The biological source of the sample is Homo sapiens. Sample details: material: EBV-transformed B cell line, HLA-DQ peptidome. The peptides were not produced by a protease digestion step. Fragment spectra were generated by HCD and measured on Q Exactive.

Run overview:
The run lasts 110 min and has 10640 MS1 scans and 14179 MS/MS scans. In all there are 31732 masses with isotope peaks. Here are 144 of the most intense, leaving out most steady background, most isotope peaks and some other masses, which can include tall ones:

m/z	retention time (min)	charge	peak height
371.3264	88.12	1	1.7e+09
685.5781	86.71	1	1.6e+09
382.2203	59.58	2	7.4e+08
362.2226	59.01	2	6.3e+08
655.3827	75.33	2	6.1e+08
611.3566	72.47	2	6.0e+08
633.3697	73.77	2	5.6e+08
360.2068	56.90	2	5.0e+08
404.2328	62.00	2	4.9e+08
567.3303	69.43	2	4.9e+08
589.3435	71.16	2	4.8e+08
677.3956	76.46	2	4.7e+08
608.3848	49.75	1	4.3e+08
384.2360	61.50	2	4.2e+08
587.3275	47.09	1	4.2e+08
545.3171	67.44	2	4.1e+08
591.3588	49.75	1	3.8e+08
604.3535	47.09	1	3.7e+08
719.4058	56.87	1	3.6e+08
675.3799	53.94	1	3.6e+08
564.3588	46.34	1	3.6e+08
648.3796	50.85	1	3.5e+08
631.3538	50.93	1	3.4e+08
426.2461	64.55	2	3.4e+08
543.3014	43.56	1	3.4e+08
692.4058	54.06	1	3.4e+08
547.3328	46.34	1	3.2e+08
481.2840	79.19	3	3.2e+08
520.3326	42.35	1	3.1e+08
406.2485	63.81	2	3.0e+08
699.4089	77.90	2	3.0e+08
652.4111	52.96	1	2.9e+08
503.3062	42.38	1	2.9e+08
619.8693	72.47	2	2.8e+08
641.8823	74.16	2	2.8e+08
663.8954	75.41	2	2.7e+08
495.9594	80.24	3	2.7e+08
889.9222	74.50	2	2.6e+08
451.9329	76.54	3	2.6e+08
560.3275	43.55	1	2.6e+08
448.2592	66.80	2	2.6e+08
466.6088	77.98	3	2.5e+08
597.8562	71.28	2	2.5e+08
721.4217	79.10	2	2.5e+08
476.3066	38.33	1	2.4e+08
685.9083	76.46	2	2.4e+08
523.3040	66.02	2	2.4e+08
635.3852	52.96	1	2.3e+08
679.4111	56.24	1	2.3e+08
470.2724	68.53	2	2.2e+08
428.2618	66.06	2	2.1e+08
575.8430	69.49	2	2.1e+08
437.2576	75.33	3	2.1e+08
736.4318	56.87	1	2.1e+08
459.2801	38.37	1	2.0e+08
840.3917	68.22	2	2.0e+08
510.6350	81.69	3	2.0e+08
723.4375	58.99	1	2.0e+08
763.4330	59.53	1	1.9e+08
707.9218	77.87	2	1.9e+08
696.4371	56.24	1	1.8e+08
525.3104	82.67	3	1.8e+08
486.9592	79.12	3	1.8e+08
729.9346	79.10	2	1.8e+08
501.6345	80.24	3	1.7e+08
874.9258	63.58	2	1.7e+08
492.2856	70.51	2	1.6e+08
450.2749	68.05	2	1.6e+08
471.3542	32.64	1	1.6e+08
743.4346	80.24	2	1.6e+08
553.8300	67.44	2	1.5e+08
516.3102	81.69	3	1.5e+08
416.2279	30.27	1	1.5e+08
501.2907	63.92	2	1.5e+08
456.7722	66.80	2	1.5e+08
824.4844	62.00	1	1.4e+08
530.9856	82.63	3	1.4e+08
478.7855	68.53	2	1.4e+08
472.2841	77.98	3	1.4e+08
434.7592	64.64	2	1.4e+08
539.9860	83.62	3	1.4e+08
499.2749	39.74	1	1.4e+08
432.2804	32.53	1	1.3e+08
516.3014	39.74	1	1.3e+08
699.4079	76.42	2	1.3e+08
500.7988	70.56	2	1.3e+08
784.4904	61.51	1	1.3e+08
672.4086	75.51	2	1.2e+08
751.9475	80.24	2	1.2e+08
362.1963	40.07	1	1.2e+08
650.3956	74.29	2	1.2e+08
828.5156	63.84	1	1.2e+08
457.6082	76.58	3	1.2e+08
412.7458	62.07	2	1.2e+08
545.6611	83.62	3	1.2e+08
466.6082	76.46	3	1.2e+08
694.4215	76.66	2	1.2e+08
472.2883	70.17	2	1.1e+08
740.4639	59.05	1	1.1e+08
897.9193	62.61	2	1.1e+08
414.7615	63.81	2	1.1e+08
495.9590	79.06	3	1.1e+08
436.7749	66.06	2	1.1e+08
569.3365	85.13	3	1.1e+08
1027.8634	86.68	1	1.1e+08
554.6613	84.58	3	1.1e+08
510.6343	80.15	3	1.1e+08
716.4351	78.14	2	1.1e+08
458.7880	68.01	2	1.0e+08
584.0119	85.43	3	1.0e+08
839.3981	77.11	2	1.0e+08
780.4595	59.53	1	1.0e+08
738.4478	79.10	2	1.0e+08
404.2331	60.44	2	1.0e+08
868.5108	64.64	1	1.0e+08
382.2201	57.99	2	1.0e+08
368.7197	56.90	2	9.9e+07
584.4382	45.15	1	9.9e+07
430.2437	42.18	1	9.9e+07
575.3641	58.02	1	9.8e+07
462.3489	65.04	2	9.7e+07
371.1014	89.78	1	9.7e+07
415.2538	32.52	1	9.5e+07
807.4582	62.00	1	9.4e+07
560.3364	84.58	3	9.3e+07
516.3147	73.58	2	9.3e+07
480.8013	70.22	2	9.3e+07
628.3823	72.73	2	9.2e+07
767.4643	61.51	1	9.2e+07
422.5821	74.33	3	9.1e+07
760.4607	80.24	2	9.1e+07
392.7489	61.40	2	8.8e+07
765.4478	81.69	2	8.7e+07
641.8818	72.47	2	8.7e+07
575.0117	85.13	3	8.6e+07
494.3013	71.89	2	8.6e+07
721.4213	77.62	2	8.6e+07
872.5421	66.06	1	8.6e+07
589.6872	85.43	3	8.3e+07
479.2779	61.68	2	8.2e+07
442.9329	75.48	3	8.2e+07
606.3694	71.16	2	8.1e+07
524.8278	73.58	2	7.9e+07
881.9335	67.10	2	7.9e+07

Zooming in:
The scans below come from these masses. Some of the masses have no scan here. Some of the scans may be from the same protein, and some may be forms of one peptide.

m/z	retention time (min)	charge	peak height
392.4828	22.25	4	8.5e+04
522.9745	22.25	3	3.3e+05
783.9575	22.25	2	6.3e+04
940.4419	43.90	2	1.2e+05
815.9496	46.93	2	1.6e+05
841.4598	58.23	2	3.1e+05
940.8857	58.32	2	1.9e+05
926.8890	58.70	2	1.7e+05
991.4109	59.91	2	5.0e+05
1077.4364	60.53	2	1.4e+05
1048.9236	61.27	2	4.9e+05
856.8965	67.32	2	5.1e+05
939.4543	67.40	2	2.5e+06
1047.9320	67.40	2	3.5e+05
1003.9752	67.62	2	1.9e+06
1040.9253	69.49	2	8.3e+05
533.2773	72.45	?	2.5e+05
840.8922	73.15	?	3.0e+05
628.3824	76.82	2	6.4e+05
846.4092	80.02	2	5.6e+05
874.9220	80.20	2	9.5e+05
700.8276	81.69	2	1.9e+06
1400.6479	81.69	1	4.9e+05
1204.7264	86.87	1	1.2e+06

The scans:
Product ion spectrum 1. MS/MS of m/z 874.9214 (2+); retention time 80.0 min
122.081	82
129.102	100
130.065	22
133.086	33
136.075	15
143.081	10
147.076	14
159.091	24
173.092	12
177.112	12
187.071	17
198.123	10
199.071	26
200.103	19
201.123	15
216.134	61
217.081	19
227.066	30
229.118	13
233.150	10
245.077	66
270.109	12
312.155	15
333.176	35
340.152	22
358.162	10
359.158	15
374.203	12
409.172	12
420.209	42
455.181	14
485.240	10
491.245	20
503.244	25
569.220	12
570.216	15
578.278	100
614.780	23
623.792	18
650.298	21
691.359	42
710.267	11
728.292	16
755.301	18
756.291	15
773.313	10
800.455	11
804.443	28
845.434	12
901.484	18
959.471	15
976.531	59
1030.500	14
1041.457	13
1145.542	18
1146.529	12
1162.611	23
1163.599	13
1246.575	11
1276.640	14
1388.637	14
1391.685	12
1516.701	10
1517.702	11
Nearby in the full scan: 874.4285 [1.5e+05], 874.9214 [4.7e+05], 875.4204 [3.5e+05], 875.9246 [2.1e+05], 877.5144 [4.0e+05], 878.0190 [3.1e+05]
Ion assignments: {"159.091": "Imm-W", "173.092": "TA internal", "187.071": "y2-18", "198.123": "SK-18 internal", "201.123": "IS internal", "216.134": "SK internal", "217.081": "a2", "227.066": "b2-18", "229.118": "DL internal", "245.077": "b2", "333.176": "y3", "340.152": "b3-18", "358.162": "b3", "374.203": "SASK internal", "420.209": "y4", "455.181": "b4-18", "491.245": "y5", "569.220": "b5-18", "578.278": "y6", "691.359": "y7", "755.301": "b6-18", "773.313": "b6", "804.443": "y8", "976.531": "y10", "1041.457": "b9-17", "1162.611": "y11", "1391.685": "y13"}
Potential peptides:
1. EDLDNWTALISASKEG	confident, 99%
Protein: Kinase D-interacting substrate of 220 kDa (KIDINS220, Q9ULH0)

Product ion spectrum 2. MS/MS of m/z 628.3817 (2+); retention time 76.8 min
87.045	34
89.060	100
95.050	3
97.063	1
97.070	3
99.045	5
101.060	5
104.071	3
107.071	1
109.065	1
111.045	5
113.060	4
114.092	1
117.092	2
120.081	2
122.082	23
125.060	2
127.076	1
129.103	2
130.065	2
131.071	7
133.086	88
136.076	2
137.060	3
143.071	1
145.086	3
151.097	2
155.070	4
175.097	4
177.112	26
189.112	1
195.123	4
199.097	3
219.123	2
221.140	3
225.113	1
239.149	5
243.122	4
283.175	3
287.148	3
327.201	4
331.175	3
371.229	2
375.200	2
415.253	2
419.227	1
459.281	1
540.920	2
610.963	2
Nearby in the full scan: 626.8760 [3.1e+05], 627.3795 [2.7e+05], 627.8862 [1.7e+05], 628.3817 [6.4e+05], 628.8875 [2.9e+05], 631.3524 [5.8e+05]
Ion assignments: nothing assigned
Potential peptides: unknown

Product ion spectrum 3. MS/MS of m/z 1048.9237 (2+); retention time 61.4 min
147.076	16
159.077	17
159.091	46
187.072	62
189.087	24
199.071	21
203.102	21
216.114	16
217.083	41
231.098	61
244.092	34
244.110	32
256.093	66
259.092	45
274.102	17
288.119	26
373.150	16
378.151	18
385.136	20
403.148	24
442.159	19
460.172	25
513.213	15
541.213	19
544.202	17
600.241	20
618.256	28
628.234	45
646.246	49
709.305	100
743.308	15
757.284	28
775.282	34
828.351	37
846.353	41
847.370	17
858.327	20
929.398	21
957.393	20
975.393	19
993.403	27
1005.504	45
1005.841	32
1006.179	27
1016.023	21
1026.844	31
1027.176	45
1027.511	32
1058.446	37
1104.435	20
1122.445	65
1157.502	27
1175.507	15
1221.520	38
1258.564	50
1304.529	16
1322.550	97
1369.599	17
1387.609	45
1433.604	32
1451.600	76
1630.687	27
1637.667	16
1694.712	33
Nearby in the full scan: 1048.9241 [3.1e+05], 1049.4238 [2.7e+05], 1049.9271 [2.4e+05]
Ion assignments: {"159.077": "TG internal", "159.091": "Imm-W", "187.072": "GE internal", "189.087": "a2", "199.071": "b2-18", "203.102": "ET-28 internal", "216.114": "GW-28 internal", "217.083": "b2", "231.098": "ET internal", "244.092": "GEG internal", "244.110": "GW internal", "256.093": "b3-18", "259.092": "y2-18", "274.102": "b3", "288.119": "TGE internal", "373.150": "EGW internal", "378.151": "y3", "385.136": "b4-18", "403.148": "b4", "442.159": "b5-18", "460.172": "b5", "513.213": "VEM(+15.99)H internal", "541.213": "y4", "618.256": "a6", "628.234": "b6-18", "646.246": "b6", "709.305": "y6", "743.308": "b13^2+", "757.284": "b7-18", "775.282": "b7", "828.351": "y7-18", "846.353": "y7", "858.327": "b8-18", "929.398": "y8-64", "957.393": "b9-18", "975.393": "b9", "993.403": "y8", "1058.446": "y9-64", "1104.435": "b10", "1122.445": "y9", "1221.520": "y10", "1258.564": "y11-64", "1304.529": "y11-18", "1322.550": "y11", "1387.609": "y12-64", "1433.604": "y12-18", "1451.600": "y12", "1637.667": "y13", "1694.712": "y14"}
Potential peptides:
1. DTGEGWETVEM(+15.99)HPAYTEE	confident, 99%
Protein: Nucleobindin-1 (NUCB1, Q02818)

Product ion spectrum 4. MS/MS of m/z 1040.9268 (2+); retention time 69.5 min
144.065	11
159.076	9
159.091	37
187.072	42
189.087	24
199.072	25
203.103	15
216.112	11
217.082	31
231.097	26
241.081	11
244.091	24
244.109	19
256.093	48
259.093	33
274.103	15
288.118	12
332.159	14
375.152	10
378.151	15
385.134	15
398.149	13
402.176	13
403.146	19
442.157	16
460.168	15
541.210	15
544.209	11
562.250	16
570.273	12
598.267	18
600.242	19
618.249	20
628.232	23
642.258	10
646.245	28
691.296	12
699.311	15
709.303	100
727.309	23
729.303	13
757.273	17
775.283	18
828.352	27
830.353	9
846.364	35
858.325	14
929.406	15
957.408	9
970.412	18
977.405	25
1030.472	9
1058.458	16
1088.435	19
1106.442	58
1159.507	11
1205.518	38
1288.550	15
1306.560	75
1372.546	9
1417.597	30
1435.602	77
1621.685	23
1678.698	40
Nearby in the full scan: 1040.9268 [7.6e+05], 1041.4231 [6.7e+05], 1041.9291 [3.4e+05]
Compared with scan 3, the neutral mass is about 15.99 Da lighter. Recurring here: scan 3's b4, b5, b6, b7, y3, y4, y6 and y7. Shifted by that mass: scan 3's y8 to 977.405, y9 to 1106.442, y10 to 1205.518, y11 to 1306.560, y12 to 1435.602.
Ion assignments: {"159.076": "TG internal", "159.091": "Imm-W", "187.072": "GE internal", "189.087": "a2", "199.072": "b2-18", "203.103": "ET-28 internal", "216.112": "GW-28 internal", "217.082": "b2", "231.097": "ET internal", "244.091": "GEG internal", "244.109": "GW internal", "256.093": "b3-18", "259.093": "y2-18", "274.103": "b3", "288.118": "TGE internal", "332.159": "PAY internal", "375.152": "a4", "378.151": "y3", "385.134": "b4-18", "398.149": "EMH internal", "403.146": "b4", "442.157": "b5-18", "460.168": "b5", "541.210": "y4", "562.250": "PAYTE internal", "618.249": "a6", "628.232": "b6-18", "646.245": "b6", "691.296": "y6-18", "709.303": "y6", "757.273": "b7-18", "775.283": "b7", "828.352": "y7-18", "846.364": "y7", "858.325": "b8-18", "977.405": "y8", "1088.435": "y9-18", "1106.442": "y9", "1205.518": "y10", "1288.550": "y11-18", "1306.560": "y11", "1372.546": "b12", "1417.597": "y12-18", "1435.602": "y12", "1621.685": "y13", "1678.698": "y14"}
Potential peptides:
1. DTGEGWETVEMHPAYTEE	confident, 99%
Protein: Nucleobindin-1 (NUCB1, Q02818)

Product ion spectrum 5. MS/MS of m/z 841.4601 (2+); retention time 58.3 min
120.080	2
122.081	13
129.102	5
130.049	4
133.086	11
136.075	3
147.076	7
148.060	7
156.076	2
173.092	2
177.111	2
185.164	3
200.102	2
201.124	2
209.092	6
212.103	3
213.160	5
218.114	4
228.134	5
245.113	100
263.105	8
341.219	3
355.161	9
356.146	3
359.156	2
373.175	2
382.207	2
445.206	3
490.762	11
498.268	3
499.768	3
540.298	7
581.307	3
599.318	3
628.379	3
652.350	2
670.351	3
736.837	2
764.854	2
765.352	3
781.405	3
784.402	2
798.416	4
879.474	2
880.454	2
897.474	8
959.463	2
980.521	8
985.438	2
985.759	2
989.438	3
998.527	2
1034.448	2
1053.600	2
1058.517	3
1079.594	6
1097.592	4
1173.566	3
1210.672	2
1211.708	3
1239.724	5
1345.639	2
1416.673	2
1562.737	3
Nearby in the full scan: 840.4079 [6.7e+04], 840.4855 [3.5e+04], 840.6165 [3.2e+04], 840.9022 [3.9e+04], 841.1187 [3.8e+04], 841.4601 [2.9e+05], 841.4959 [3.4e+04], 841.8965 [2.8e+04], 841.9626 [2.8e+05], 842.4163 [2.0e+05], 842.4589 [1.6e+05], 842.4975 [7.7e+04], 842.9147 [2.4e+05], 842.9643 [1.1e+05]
Ion assignments: {"130.049": "y1-18", "148.060": "y1", "173.092": "AT internal", "185.164": "VI-28 internal", "200.102": "QA internal", "201.124": "VT internal", "213.160": "VI internal", "228.134": "QV internal", "245.113": "y2", "341.219": "IVQ internal", "355.161": "y3-18", "356.146": "y3-17", "373.175": "y3", "498.268": "b5", "581.307": "b6-18", "599.318": "b6", "652.350": "b7-18", "670.351": "b7", "798.416": "b8", "879.474": "b9-18", "880.454": "b9-17", "897.474": "b9", "980.521": "b10-18", "998.527": "b10", "1079.594": "b11-18", "1097.592": "b11", "1210.672": "b12"}
Potential peptides:
1. IGQQATAQVTVIVQPE	confident, 99%
Protein: Dyslexia-associated protein KIAA0319-like protein (KIAA0319L, Q8IZA0)

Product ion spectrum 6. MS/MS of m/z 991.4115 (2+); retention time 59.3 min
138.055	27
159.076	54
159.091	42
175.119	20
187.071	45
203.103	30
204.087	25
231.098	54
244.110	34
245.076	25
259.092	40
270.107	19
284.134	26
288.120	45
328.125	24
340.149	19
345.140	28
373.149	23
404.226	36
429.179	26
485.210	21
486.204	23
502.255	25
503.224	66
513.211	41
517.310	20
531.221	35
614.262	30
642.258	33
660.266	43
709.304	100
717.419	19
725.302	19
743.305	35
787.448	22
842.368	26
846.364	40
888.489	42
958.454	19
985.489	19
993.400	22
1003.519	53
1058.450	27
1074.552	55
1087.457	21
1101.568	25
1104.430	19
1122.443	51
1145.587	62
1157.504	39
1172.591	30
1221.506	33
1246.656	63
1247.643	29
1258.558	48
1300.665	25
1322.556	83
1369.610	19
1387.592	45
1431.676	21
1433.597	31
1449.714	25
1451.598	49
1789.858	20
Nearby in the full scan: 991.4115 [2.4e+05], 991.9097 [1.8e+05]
Against scan 3, the neutral mass is about 115.02 Da lighter. The peaks in common include that scan's y6, y7, y8, y9, y10, y11 and y12. Moved by the same mass: that scan's b3 to 159.076 (b2 here), b4 to 288.120 (b3 here), b5 to 345.140 (b4 here), b6 to 531.221 (b5 here), b7 to 660.266 (b6 here).
Ion assignments: {"159.076": "b2", "159.091": "Imm-W", "259.092": "y2-18", "270.107": "b3-18", "288.120": "b3", "345.140": "b4", "373.149": "EGW internal", "503.224": "a5", "513.211": "b5-18", "531.221": "b5", "642.258": "b6-18", "660.266": "b6", "709.304": "y6", "743.305": "b7-18", "842.368": "b8-18", "846.364": "y7", "993.400": "y8", "1104.430": "y9-18", "1122.443": "y9", "1157.504": "y10-64", "1221.506": "y10", "1258.558": "y11-64", "1322.556": "y11", "1387.592": "y12-64", "1433.597": "y12-18", "1451.598": "y12"}
Potential peptides:
1. TGEGWETVEM(+15.99)HPAYTEE	confident, 99%
Protein: Nucleobindin-1 (NUCB1, Q02818)

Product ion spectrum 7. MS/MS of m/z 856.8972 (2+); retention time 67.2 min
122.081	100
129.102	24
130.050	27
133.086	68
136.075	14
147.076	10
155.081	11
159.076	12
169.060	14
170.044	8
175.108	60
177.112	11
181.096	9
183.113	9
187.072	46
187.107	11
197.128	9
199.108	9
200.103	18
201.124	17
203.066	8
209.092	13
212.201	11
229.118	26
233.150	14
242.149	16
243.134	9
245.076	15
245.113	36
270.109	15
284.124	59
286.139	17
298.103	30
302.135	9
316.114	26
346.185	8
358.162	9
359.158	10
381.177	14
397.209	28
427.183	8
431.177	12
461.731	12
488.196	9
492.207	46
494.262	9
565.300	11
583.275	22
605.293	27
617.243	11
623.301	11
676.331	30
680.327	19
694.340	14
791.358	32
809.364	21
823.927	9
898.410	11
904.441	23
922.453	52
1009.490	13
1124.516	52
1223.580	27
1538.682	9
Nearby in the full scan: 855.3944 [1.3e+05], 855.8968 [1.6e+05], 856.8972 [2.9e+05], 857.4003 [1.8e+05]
Ion assignments: {"175.108": "y2", "199.108": "a2", "209.092": "b2-18", "284.124": "PGE internal", "286.139": "y3-18", "298.103": "EGE-18 internal", "302.135": "SDV internal", "316.114": "EGE internal", "381.177": "b4", "397.209": "PGEL internal", "431.177": "DISD internal", "492.207": "b5-18", "494.262": "PPGEL internal", "565.300": "PPGELA internal", "583.275": "PGELAD internal", "605.293": "b6-18", "623.301": "b6", "676.331": "b7-18", "694.340": "b7", "791.358": "b8-18", "809.364": "b8", "922.453": "b9", "1009.490": "b10", "1124.516": "b11", "1223.580": "b12", "1538.682": "b15"}
Potential peptides:
1. EPPGELADISDVEGEVG	confident, 99%
Protein: UV excision repair protein RAD23 homolog A (RAD23A, P54725)

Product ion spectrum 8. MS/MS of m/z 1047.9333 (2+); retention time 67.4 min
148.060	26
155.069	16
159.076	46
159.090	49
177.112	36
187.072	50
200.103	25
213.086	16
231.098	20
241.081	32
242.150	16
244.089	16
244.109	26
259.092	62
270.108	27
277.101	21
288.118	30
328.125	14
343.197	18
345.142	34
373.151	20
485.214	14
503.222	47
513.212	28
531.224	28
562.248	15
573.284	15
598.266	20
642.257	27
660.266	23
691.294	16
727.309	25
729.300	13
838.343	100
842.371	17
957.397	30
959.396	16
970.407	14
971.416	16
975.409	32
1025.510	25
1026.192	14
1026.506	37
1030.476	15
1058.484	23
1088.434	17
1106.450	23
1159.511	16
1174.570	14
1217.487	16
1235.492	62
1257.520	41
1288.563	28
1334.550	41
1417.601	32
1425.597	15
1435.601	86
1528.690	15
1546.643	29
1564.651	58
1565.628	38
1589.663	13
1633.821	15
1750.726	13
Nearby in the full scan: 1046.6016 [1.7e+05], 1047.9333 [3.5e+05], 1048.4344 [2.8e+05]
Compared with scan 6, this peptide measures about 113.04 Da heavier. Shared peaks include scan 6's b2, b3, b4, b5 and b6. Shifted by that mass: scan 6's y8 to 1106.450 (y9 here), y9 to 1235.492 (y10 here), y10 to 1334.550 (y11 here), y11 to 1435.601 (y12 here), y12 to 1564.651 (y13 here).
Ion assignments: {"148.060": "y1", "159.076": "b2", "159.090": "Imm-W", "187.072": "GE internal", "213.086": "ET-18 internal", "231.098": "ET internal", "244.109": "GW internal", "259.092": "y2-18", "270.108": "b3-18", "277.101": "y2", "288.118": "b3", "345.142": "b4", "373.151": "EGW internal", "503.222": "a5", "513.212": "b5-18", "531.224": "b5", "562.248": "PAYTE internal", "642.257": "b6-18", "660.266": "b6", "691.294": "PAYTEE internal", "838.343": "y7", "842.371": "b8-18", "957.397": "y8-18", "971.416": "b9-18", "975.409": "y8", "1088.434": "y9-18", "1106.450": "y9", "1217.487": "y10-18", "1235.492": "y10", "1257.520": "b11", "1334.550": "y11", "1417.601": "y12-18", "1425.597": "b13", "1435.601": "y12", "1546.643": "y13-18", "1564.651": "y13", "1750.726": "y14"}
Potential peptides:
1. TGEGWETVEMHPAYTEEE	confident, 99%
Protein: Nucleobindin-1 (NUCB1, Q02818)

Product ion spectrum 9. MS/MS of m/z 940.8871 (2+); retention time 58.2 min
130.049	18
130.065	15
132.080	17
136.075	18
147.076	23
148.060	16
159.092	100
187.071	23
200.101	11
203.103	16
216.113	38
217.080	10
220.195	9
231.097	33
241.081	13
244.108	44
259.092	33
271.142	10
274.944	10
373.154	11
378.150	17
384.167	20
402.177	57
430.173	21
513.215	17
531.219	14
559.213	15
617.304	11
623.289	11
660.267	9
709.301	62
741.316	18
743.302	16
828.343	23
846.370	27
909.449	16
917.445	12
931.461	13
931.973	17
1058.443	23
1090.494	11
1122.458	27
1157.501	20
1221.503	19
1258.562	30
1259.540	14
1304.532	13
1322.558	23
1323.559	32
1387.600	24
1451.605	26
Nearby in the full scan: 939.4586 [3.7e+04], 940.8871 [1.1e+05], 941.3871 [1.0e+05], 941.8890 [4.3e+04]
Against scan 6, the neutral mass is about 101.05 Da lighter. Shared peaks include that scan's y6, y7, y9, y10, y11 and y12. Moved by the same mass: that scan's b3 to 187.071 (b2 here), b5 to 430.173 (b4 here), b6 to 559.213 (b5 here).
Ion assignments: {"130.049": "y1-18", "136.075": "Imm-Y", "148.060": "y1", "159.092": "Imm-W", "187.071": "b2", "203.103": "ET-28 internal", "216.113": "GW-28 internal", "231.097": "ET internal", "244.108": "GW internal", "259.092": "y2-18", "373.154": "EGW internal", "378.150": "y3", "402.177": "a4", "430.173": "b4", "513.215": "VEM(+15.99)H internal", "531.219": "a5", "559.213": "b5", "660.267": "b6", "709.301": "y6", "741.316": "b7-18", "743.302": "b13-18^2+", "828.343": "y7-18", "846.370": "y7", "1058.443": "y9-64", "1122.458": "y9", "1221.503": "y10", "1258.562": "y11-64", "1304.532": "y11-18", "1322.558": "y11", "1323.559": "y11 13C", "1387.600": "y12-64", "1451.605": "y12"}
Potential peptides:
1. GEGWETVEM(+15.99)HPAYTEE	confident, 99%
Protein: Nucleobindin-1 (NUCB1, Q02818)

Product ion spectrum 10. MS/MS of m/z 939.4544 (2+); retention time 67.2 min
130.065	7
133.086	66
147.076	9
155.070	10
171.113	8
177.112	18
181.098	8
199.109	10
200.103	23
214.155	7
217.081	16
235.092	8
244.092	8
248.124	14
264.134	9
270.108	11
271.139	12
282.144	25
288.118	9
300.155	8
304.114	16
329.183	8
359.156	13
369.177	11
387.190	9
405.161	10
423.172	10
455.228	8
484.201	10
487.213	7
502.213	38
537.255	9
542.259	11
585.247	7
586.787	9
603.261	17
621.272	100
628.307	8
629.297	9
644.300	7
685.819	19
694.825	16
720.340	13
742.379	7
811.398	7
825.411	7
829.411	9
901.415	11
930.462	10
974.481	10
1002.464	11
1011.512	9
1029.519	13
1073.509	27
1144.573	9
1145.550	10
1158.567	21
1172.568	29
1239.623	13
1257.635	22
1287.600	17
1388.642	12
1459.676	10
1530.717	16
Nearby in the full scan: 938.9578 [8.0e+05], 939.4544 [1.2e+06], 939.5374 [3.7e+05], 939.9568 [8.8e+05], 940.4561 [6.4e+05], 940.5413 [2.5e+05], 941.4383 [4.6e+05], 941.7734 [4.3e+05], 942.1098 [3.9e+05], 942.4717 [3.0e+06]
Ion assignments: {"217.081": "y2-18", "235.092": "y2", "264.134": "b3-18", "282.144": "b3", "300.155": "PTT internal", "304.114": "y3-18", "387.190": "PTTS internal", "405.161": "y4-18", "423.172": "y4", "455.228": "PPPY internal", "502.213": "PTTSD internal", "542.259": "b5", "603.261": "y6-18", "621.272": "y6", "629.297": "b6", "720.340": "y7", "811.398": "b8-18", "829.411": "b8", "930.462": "b9", "1011.512": "b10-18", "1029.519": "b10", "1144.573": "y11-18", "1158.567": "b11", "1239.623": "b12-18", "1257.635": "b12"}
Potential peptides:
1. SPPPYSSITVEVPTTSDT	confident, 99%
Protein: NEDD4 family-interacting protein 2 (NDFIP2, Q9NV92)

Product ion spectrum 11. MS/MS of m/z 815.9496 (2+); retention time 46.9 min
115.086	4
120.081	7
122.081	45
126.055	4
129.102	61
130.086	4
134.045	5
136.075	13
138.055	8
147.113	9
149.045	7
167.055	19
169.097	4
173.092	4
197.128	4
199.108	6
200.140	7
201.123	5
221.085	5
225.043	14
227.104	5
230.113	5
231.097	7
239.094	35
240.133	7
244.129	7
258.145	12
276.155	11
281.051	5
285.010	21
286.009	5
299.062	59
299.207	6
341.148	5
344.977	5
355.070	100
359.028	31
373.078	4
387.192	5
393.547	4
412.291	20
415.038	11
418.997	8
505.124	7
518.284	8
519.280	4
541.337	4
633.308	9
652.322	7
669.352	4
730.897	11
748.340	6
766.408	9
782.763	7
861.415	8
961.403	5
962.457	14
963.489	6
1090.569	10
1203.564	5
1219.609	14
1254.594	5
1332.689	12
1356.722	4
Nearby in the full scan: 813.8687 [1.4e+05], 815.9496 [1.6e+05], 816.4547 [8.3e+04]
Ion assignments: {"129.102": "y1-18", "130.086": "y1-17", "147.113": "y1", "258.145": "y2-18", "276.155": "y2", "299.207": "b3", "387.192": "y3-18", "412.291": "b4", "518.284": "y4", "541.337": "b5", "633.308": "y5", "730.897": "y12^2+", "748.340": "y6", "766.408": "y13^2+", "861.415": "y7", "962.457": "y8", "1090.569": "y9", "1219.609": "y10", "1332.689": "y11"}
Potential peptides:
1. VAKLEKTIDDLEEK	confident, 99%
Protein: Tropomyosin alpha-4 chain (TPM4, P67936)

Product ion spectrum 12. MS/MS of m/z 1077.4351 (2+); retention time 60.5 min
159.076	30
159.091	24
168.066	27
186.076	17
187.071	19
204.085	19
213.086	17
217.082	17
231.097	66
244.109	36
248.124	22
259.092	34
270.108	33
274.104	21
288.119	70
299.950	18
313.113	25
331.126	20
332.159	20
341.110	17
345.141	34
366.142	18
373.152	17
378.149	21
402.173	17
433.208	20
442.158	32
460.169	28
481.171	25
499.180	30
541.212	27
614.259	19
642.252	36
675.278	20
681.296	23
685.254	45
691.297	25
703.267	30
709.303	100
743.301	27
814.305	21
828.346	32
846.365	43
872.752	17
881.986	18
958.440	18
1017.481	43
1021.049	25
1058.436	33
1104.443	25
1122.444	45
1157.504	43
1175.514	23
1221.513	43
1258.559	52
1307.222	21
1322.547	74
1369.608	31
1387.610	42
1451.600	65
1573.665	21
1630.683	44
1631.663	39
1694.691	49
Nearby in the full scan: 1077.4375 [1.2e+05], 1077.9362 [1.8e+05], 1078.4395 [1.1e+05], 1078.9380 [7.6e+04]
Compared with scan 3, this peptide measures about 57.02 Da heavier. Shared peaks include scan 3's y4, y6, y7, y9, y10, y11, y12 and y14. Shifted by that mass: scan 3's b2 to 274.104 (b3 here), b3 to 331.126 (b4 here), b4 to 460.169 (b5 here), b6 to 703.267 (b7 here).
Ion assignments: {"159.076": "TG internal", "159.091": "Imm-W", "187.071": "GE internal", "213.086": "ET-18 internal", "217.082": "DT internal", "231.097": "ET internal", "244.109": "GW internal", "259.092": "y2-18", "270.108": "TGE-18 internal", "274.104": "b3", "288.119": "TGE internal", "313.113": "b4-18", "331.126": "b4", "332.159": "PAY internal", "345.141": "TGEG internal", "373.152": "EGW internal", "378.149": "y3", "433.208": "PAYT internal", "442.158": "b5-18", "460.169": "b5", "499.180": "b6-18", "541.212": "y4", "675.278": "a7", "685.254": "b7-18", "691.297": "y6-18", "703.267": "b7", "709.303": "y6", "814.305": "b8-18", "828.346": "y7-18", "846.365": "y7", "1058.436": "y9-64", "1104.443": "y9-18", "1122.444": "y9", "1157.504": "y10-64", "1221.513": "y10", "1258.559": "y11-64", "1322.547": "y11", "1387.610": "y12-64", "1451.600": "y12", "1694.691": "y14"}
Potential peptides:
1. GDTGEGWETVEM(+15.99)HPAYTEE	confident, 99%
Protein: Nucleobindin-1 (NUCB1, Q02818)

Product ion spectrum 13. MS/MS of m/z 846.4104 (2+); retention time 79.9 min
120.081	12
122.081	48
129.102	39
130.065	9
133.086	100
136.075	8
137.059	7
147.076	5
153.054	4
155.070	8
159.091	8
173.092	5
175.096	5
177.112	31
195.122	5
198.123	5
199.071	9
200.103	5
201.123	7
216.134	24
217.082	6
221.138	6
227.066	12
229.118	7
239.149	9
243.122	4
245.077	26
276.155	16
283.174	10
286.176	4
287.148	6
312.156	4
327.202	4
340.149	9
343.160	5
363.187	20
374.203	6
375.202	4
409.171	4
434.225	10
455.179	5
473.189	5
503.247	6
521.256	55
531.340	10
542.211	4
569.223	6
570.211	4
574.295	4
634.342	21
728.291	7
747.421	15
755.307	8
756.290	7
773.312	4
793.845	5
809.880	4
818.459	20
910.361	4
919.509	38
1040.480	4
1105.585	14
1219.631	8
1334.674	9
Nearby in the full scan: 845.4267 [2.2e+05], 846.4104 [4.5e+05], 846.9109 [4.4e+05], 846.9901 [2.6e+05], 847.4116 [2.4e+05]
Relative to scan 1, the neutral mass is about 57.02 Da lighter. Shared peaks include scan 1's b2 and b6. Moved by the same mass: that scan's y3 to 276.155 (y2 here), y4 to 363.187 (y3 here), y5 to 434.225 (y4 here), y6 to 521.256 (y5 here), y7 to 634.342 (y6 here).
Ion assignments: {"159.091": "Imm-W", "173.092": "TA internal", "198.123": "SK-18 internal", "201.123": "IS internal", "216.134": "SK internal", "217.082": "a2", "227.066": "b2-18", "229.118": "DL internal", "245.077": "b2", "276.155": "y2", "286.176": "TAL internal", "340.149": "b3-18", "343.160": "LDN internal", "363.187": "y3", "374.203": "SASK internal", "434.225": "y4", "455.179": "b4-18", "473.189": "b4", "503.247": "y5-18", "521.256": "y5", "569.223": "b5-18", "570.211": "b5-17", "634.342": "y6", "747.421": "y7", "755.307": "b6-18", "756.290": "b6-17", "773.312": "b6", "818.459": "y8", "919.509": "y9", "1040.480": "b9-18", "1105.585": "y10", "1219.631": "y11"}
Potential peptides:
1. EDLDNWTALISASKE	confident, 99%
Protein: Kinase D-interacting substrate of 220 kDa (KIDINS220, Q9ULH0)

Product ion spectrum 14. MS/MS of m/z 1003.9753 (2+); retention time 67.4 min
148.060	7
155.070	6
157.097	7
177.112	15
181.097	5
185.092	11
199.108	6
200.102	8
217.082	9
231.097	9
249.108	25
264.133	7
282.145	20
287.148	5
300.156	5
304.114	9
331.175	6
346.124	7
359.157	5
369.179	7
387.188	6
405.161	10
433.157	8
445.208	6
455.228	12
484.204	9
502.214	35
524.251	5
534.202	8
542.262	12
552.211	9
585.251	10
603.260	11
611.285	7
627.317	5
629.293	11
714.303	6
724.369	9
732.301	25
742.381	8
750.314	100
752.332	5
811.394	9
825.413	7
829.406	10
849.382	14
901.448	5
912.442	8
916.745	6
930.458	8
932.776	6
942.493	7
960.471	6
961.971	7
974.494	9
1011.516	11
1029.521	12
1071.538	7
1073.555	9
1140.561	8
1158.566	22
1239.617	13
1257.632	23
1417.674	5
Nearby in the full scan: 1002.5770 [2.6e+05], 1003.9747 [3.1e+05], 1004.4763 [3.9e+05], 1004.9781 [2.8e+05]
Relative to scan 10, this peptide measures about 129.04 Da heavier. Recurring here: that scan's b3, b5, b6, b8, b9, b10, b11 and b12. Moved by the same mass: scan 10's y4 to 552.211 (y5 here), y6 to 750.314 (y7 here), y7 to 849.382 (y8 here).
Ion assignments: {"148.060": "y1", "157.097": "a2", "181.097": "PT-18 internal", "185.092": "b2", "199.108": "PT internal", "217.082": "DT internal", "231.097": "y2-18", "249.108": "y2", "264.133": "b3-18", "282.145": "b3", "300.156": "PTT internal", "304.114": "TSD internal", "346.124": "y3-18", "387.188": "PTTS internal", "405.161": "TTSD internal", "433.157": "y4-18", "445.208": "PPYS internal", "455.228": "PPPY internal", "502.214": "PTTSD internal", "524.251": "b5-18", "534.202": "y5-18", "542.262": "b5", "552.211": "y5", "603.260": "PTTSDT internal", "611.285": "b6-18", "629.293": "b6", "732.301": "y7-18", "750.314": "y7", "811.394": "b8-18", "829.406": "b8", "849.382": "y8", "912.442": "b9-18", "930.458": "b9", "1011.516": "b10-18", "1029.521": "b10", "1140.561": "b11-18", "1158.566": "b11", "1239.617": "b12-18", "1257.632": "b12"}
Potential peptides:
1. SPPPYSSITVEVPTTSDTE	confident, 98%
Protein: NEDD4 family-interacting protein 2 (NDFIP2, Q9NV92)

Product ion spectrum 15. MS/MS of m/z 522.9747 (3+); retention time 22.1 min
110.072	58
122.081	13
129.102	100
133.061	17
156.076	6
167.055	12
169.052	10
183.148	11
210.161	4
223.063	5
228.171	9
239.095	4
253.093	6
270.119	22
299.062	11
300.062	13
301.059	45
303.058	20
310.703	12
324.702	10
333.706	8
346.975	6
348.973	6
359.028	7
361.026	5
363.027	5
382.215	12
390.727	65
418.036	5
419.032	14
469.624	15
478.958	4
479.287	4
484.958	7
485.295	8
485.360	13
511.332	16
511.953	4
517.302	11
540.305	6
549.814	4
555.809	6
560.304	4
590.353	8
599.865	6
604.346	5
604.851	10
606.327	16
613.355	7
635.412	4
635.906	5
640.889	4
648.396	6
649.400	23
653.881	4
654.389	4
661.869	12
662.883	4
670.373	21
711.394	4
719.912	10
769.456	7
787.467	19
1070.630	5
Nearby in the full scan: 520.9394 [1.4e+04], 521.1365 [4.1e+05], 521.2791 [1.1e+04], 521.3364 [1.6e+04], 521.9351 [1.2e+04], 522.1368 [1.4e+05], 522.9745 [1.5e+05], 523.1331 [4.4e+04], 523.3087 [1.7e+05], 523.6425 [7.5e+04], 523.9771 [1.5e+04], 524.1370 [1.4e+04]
Ion assignments: {"110.072": "Imm-H", "133.061": "y1", "210.161": "b2-18", "228.171": "b2", "253.093": "y2-17", "270.119": "y2", "382.215": "y7-17^2+", "390.727": "y7^2+", "517.302": "precursor-17^3+", "555.809": "y10^2+", "599.865": "b11^2+", "606.327": "y11^2+", "640.889": "b12-17^2+", "649.400": "b12^2+", "670.373": "y12^2+", "711.394": "y13-17^2+", "719.912": "y13^2+", "769.456": "b7-18", "787.467": "b7"}
Potential peptides:
1. KVKTSKDLRAAVHN	confident, 99%
Protein: Serine incorporator 3 (SERINC3, Q13530)

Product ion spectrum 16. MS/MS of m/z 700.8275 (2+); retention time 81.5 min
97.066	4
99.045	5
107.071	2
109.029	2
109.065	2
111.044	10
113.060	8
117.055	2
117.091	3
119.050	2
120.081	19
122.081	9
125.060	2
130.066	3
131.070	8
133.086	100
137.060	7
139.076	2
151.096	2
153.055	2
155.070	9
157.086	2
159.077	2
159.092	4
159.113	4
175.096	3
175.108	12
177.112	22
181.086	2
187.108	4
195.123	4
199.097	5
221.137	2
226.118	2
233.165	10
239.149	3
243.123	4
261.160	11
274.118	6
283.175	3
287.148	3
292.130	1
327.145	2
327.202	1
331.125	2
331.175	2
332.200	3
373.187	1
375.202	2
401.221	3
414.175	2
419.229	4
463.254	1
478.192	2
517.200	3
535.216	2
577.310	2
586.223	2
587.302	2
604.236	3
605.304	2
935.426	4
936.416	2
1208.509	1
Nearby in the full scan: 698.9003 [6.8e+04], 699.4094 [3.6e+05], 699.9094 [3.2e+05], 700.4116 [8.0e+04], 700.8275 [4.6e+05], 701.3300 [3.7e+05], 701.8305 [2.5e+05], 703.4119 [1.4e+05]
Ion assignments: {"120.081": "Imm-F", "159.092": "Imm-W", "175.108": "y2", "233.165": "a2", "261.160": "b2", "274.118": "FGS-18 internal", "292.130": "FGS internal", "331.125": "SAGD internal", "332.200": "b3", "401.221": "b4-18", "419.229": "b4", "577.310": "a5", "587.302": "b5-18", "605.304": "b5", "935.426": "b9"}
Potential peptides:
1. IFASWSAGDFGSVG	fairly confident, 90%
Protein: Transferrin receptor protein 1 (TFRC, P02786)

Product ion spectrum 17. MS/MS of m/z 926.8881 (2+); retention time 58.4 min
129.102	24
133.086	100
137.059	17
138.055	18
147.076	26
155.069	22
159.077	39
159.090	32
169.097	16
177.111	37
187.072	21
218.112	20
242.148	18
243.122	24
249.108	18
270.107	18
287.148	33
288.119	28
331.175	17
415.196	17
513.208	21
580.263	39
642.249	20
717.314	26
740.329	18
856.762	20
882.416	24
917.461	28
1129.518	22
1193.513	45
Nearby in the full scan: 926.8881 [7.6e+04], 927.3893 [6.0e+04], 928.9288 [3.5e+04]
Relative to scan 6, the neutral mass is about 129.05 Da lighter. The peaks in common include scan 6's b2 and b3. Moved by the same mass: that scan's y6 to 580.263 (y5 here), y11 to 1193.513 (y10 here).
Ion assignments: {"159.077": "b2", "159.090": "Imm-W", "249.108": "y2", "270.107": "b3-18", "288.119": "b3", "513.208": "b5-18", "580.263": "y5", "642.249": "b6-18", "1129.518": "y10-64", "1193.513": "y10"}
Potential peptides:
1. TGEGWETVEM(+15.99)HPAYTE	fairly confident, 90%
Protein: Nucleobindin-1 (NUCB1, Q02818)

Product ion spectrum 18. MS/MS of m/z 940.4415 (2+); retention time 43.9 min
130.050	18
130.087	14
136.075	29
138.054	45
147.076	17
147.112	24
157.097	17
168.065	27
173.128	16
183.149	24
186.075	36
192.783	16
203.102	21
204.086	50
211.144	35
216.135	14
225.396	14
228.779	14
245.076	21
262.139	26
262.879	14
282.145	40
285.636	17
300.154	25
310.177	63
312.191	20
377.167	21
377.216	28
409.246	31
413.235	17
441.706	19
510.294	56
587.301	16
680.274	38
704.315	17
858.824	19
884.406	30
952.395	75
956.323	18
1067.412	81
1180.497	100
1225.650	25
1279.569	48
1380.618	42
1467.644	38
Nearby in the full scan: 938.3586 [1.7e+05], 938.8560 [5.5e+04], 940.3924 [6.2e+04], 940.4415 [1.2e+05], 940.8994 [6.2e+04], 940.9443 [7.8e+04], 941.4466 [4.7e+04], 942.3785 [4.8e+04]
Ion assignments: {"130.087": "y1-17", "147.112": "y1", "183.149": "a2", "203.102": "TT internal", "211.144": "b2", "262.139": "y2", "282.145": "PTT-18 internal", "300.154": "PTT internal", "312.191": "b3", "377.167": "y3", "413.235": "b4", "587.301": "PTTSTV internal", "680.274": "y6", "952.395": "y9", "1067.412": "y10", "1180.497": "y11", "1279.569": "y12", "1380.618": "y13", "1467.644": "y14"}
Potential peptides:
1. LPTTSTVIDGSQSTDDDK	confident, 99%
Protein: Dyslexia-associated protein KIAA0319-like protein (KIAA0319L, Q8IZA0)

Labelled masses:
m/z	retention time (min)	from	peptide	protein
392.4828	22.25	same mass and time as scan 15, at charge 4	KVKTSKDLRAAVHN	SERINC3
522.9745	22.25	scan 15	KVKTSKDLRAAVHN	SERINC3
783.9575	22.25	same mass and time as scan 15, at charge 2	KVKTSKDLRAAVHN	SERINC3
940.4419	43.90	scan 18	LPTTSTVIDGSQSTDDDK	KIAA0319L
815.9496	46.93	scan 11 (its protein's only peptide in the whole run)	VAKLEKTIDDLEEK	TPM4 (rests on one peptide)
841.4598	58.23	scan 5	IGQQATAQVTVIVQPE	KIAA0319L
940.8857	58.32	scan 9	GEGWETVEM(+15.99)HPAYTEE	NUCB1
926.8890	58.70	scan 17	TGEGWETVEM(+15.99)HPAYTE	NUCB1
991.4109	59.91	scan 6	TGEGWETVEM(+15.99)HPAYTEE	NUCB1
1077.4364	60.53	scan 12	GDTGEGWETVEM(+15.99)HPAYTEE	NUCB1
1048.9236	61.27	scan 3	DTGEGWETVEM(+15.99)HPAYTEE	NUCB1
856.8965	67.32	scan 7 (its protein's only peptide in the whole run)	EPPGELADISDVEGEVG	RAD23A (rests on one peptide)
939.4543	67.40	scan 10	SPPPYSSITVEVPTTSDT	NDFIP2
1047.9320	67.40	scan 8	TGEGWETVEMHPAYTEEE	NUCB1
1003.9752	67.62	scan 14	SPPPYSSITVEVPTTSDTE	NDFIP2
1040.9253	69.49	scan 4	DTGEGWETVEMHPAYTEE	NUCB1
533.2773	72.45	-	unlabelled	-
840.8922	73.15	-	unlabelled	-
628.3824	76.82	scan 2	unlabelled	-
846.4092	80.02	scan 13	EDLDNWTALISASKE	KIDINS220
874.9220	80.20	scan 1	EDLDNWTALISASKEG	KIDINS220
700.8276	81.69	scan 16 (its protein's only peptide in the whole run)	IFASWSAGDFGSVG	TFRC (rests on one peptide)
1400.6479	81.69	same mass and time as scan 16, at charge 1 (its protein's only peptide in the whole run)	IFASWSAGDFGSVG	TFRC (rests on one peptide)
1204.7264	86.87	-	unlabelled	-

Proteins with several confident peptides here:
- Scans 1 and 13: 2 peptides of Kinase D-interacting substrate of 220 kDa (KIDINS220, Q9ULH0). These scans cover residues 67-82 of its 1771 residues.
- Scans 3, 4, 6, 8, 9, 12 and 17: 6 peptides of Nucleobindin-1 (NUCB1, Q02818). These scans cover residues 327-346 of its 461 residues.
- Scans 5 and 18: 2 peptides of Dyslexia-associated protein KIAA0319-like protein (KIAA0319L, Q8IZA0). These scans cover residues 421-438 and 579-594 of its 1049 residues.
- Scans 10 and 14: 2 peptides of NEDD4 family-interacting protein 2 (NDFIP2, Q9NV92). These scans cover residues 147-165 of its 336 residues.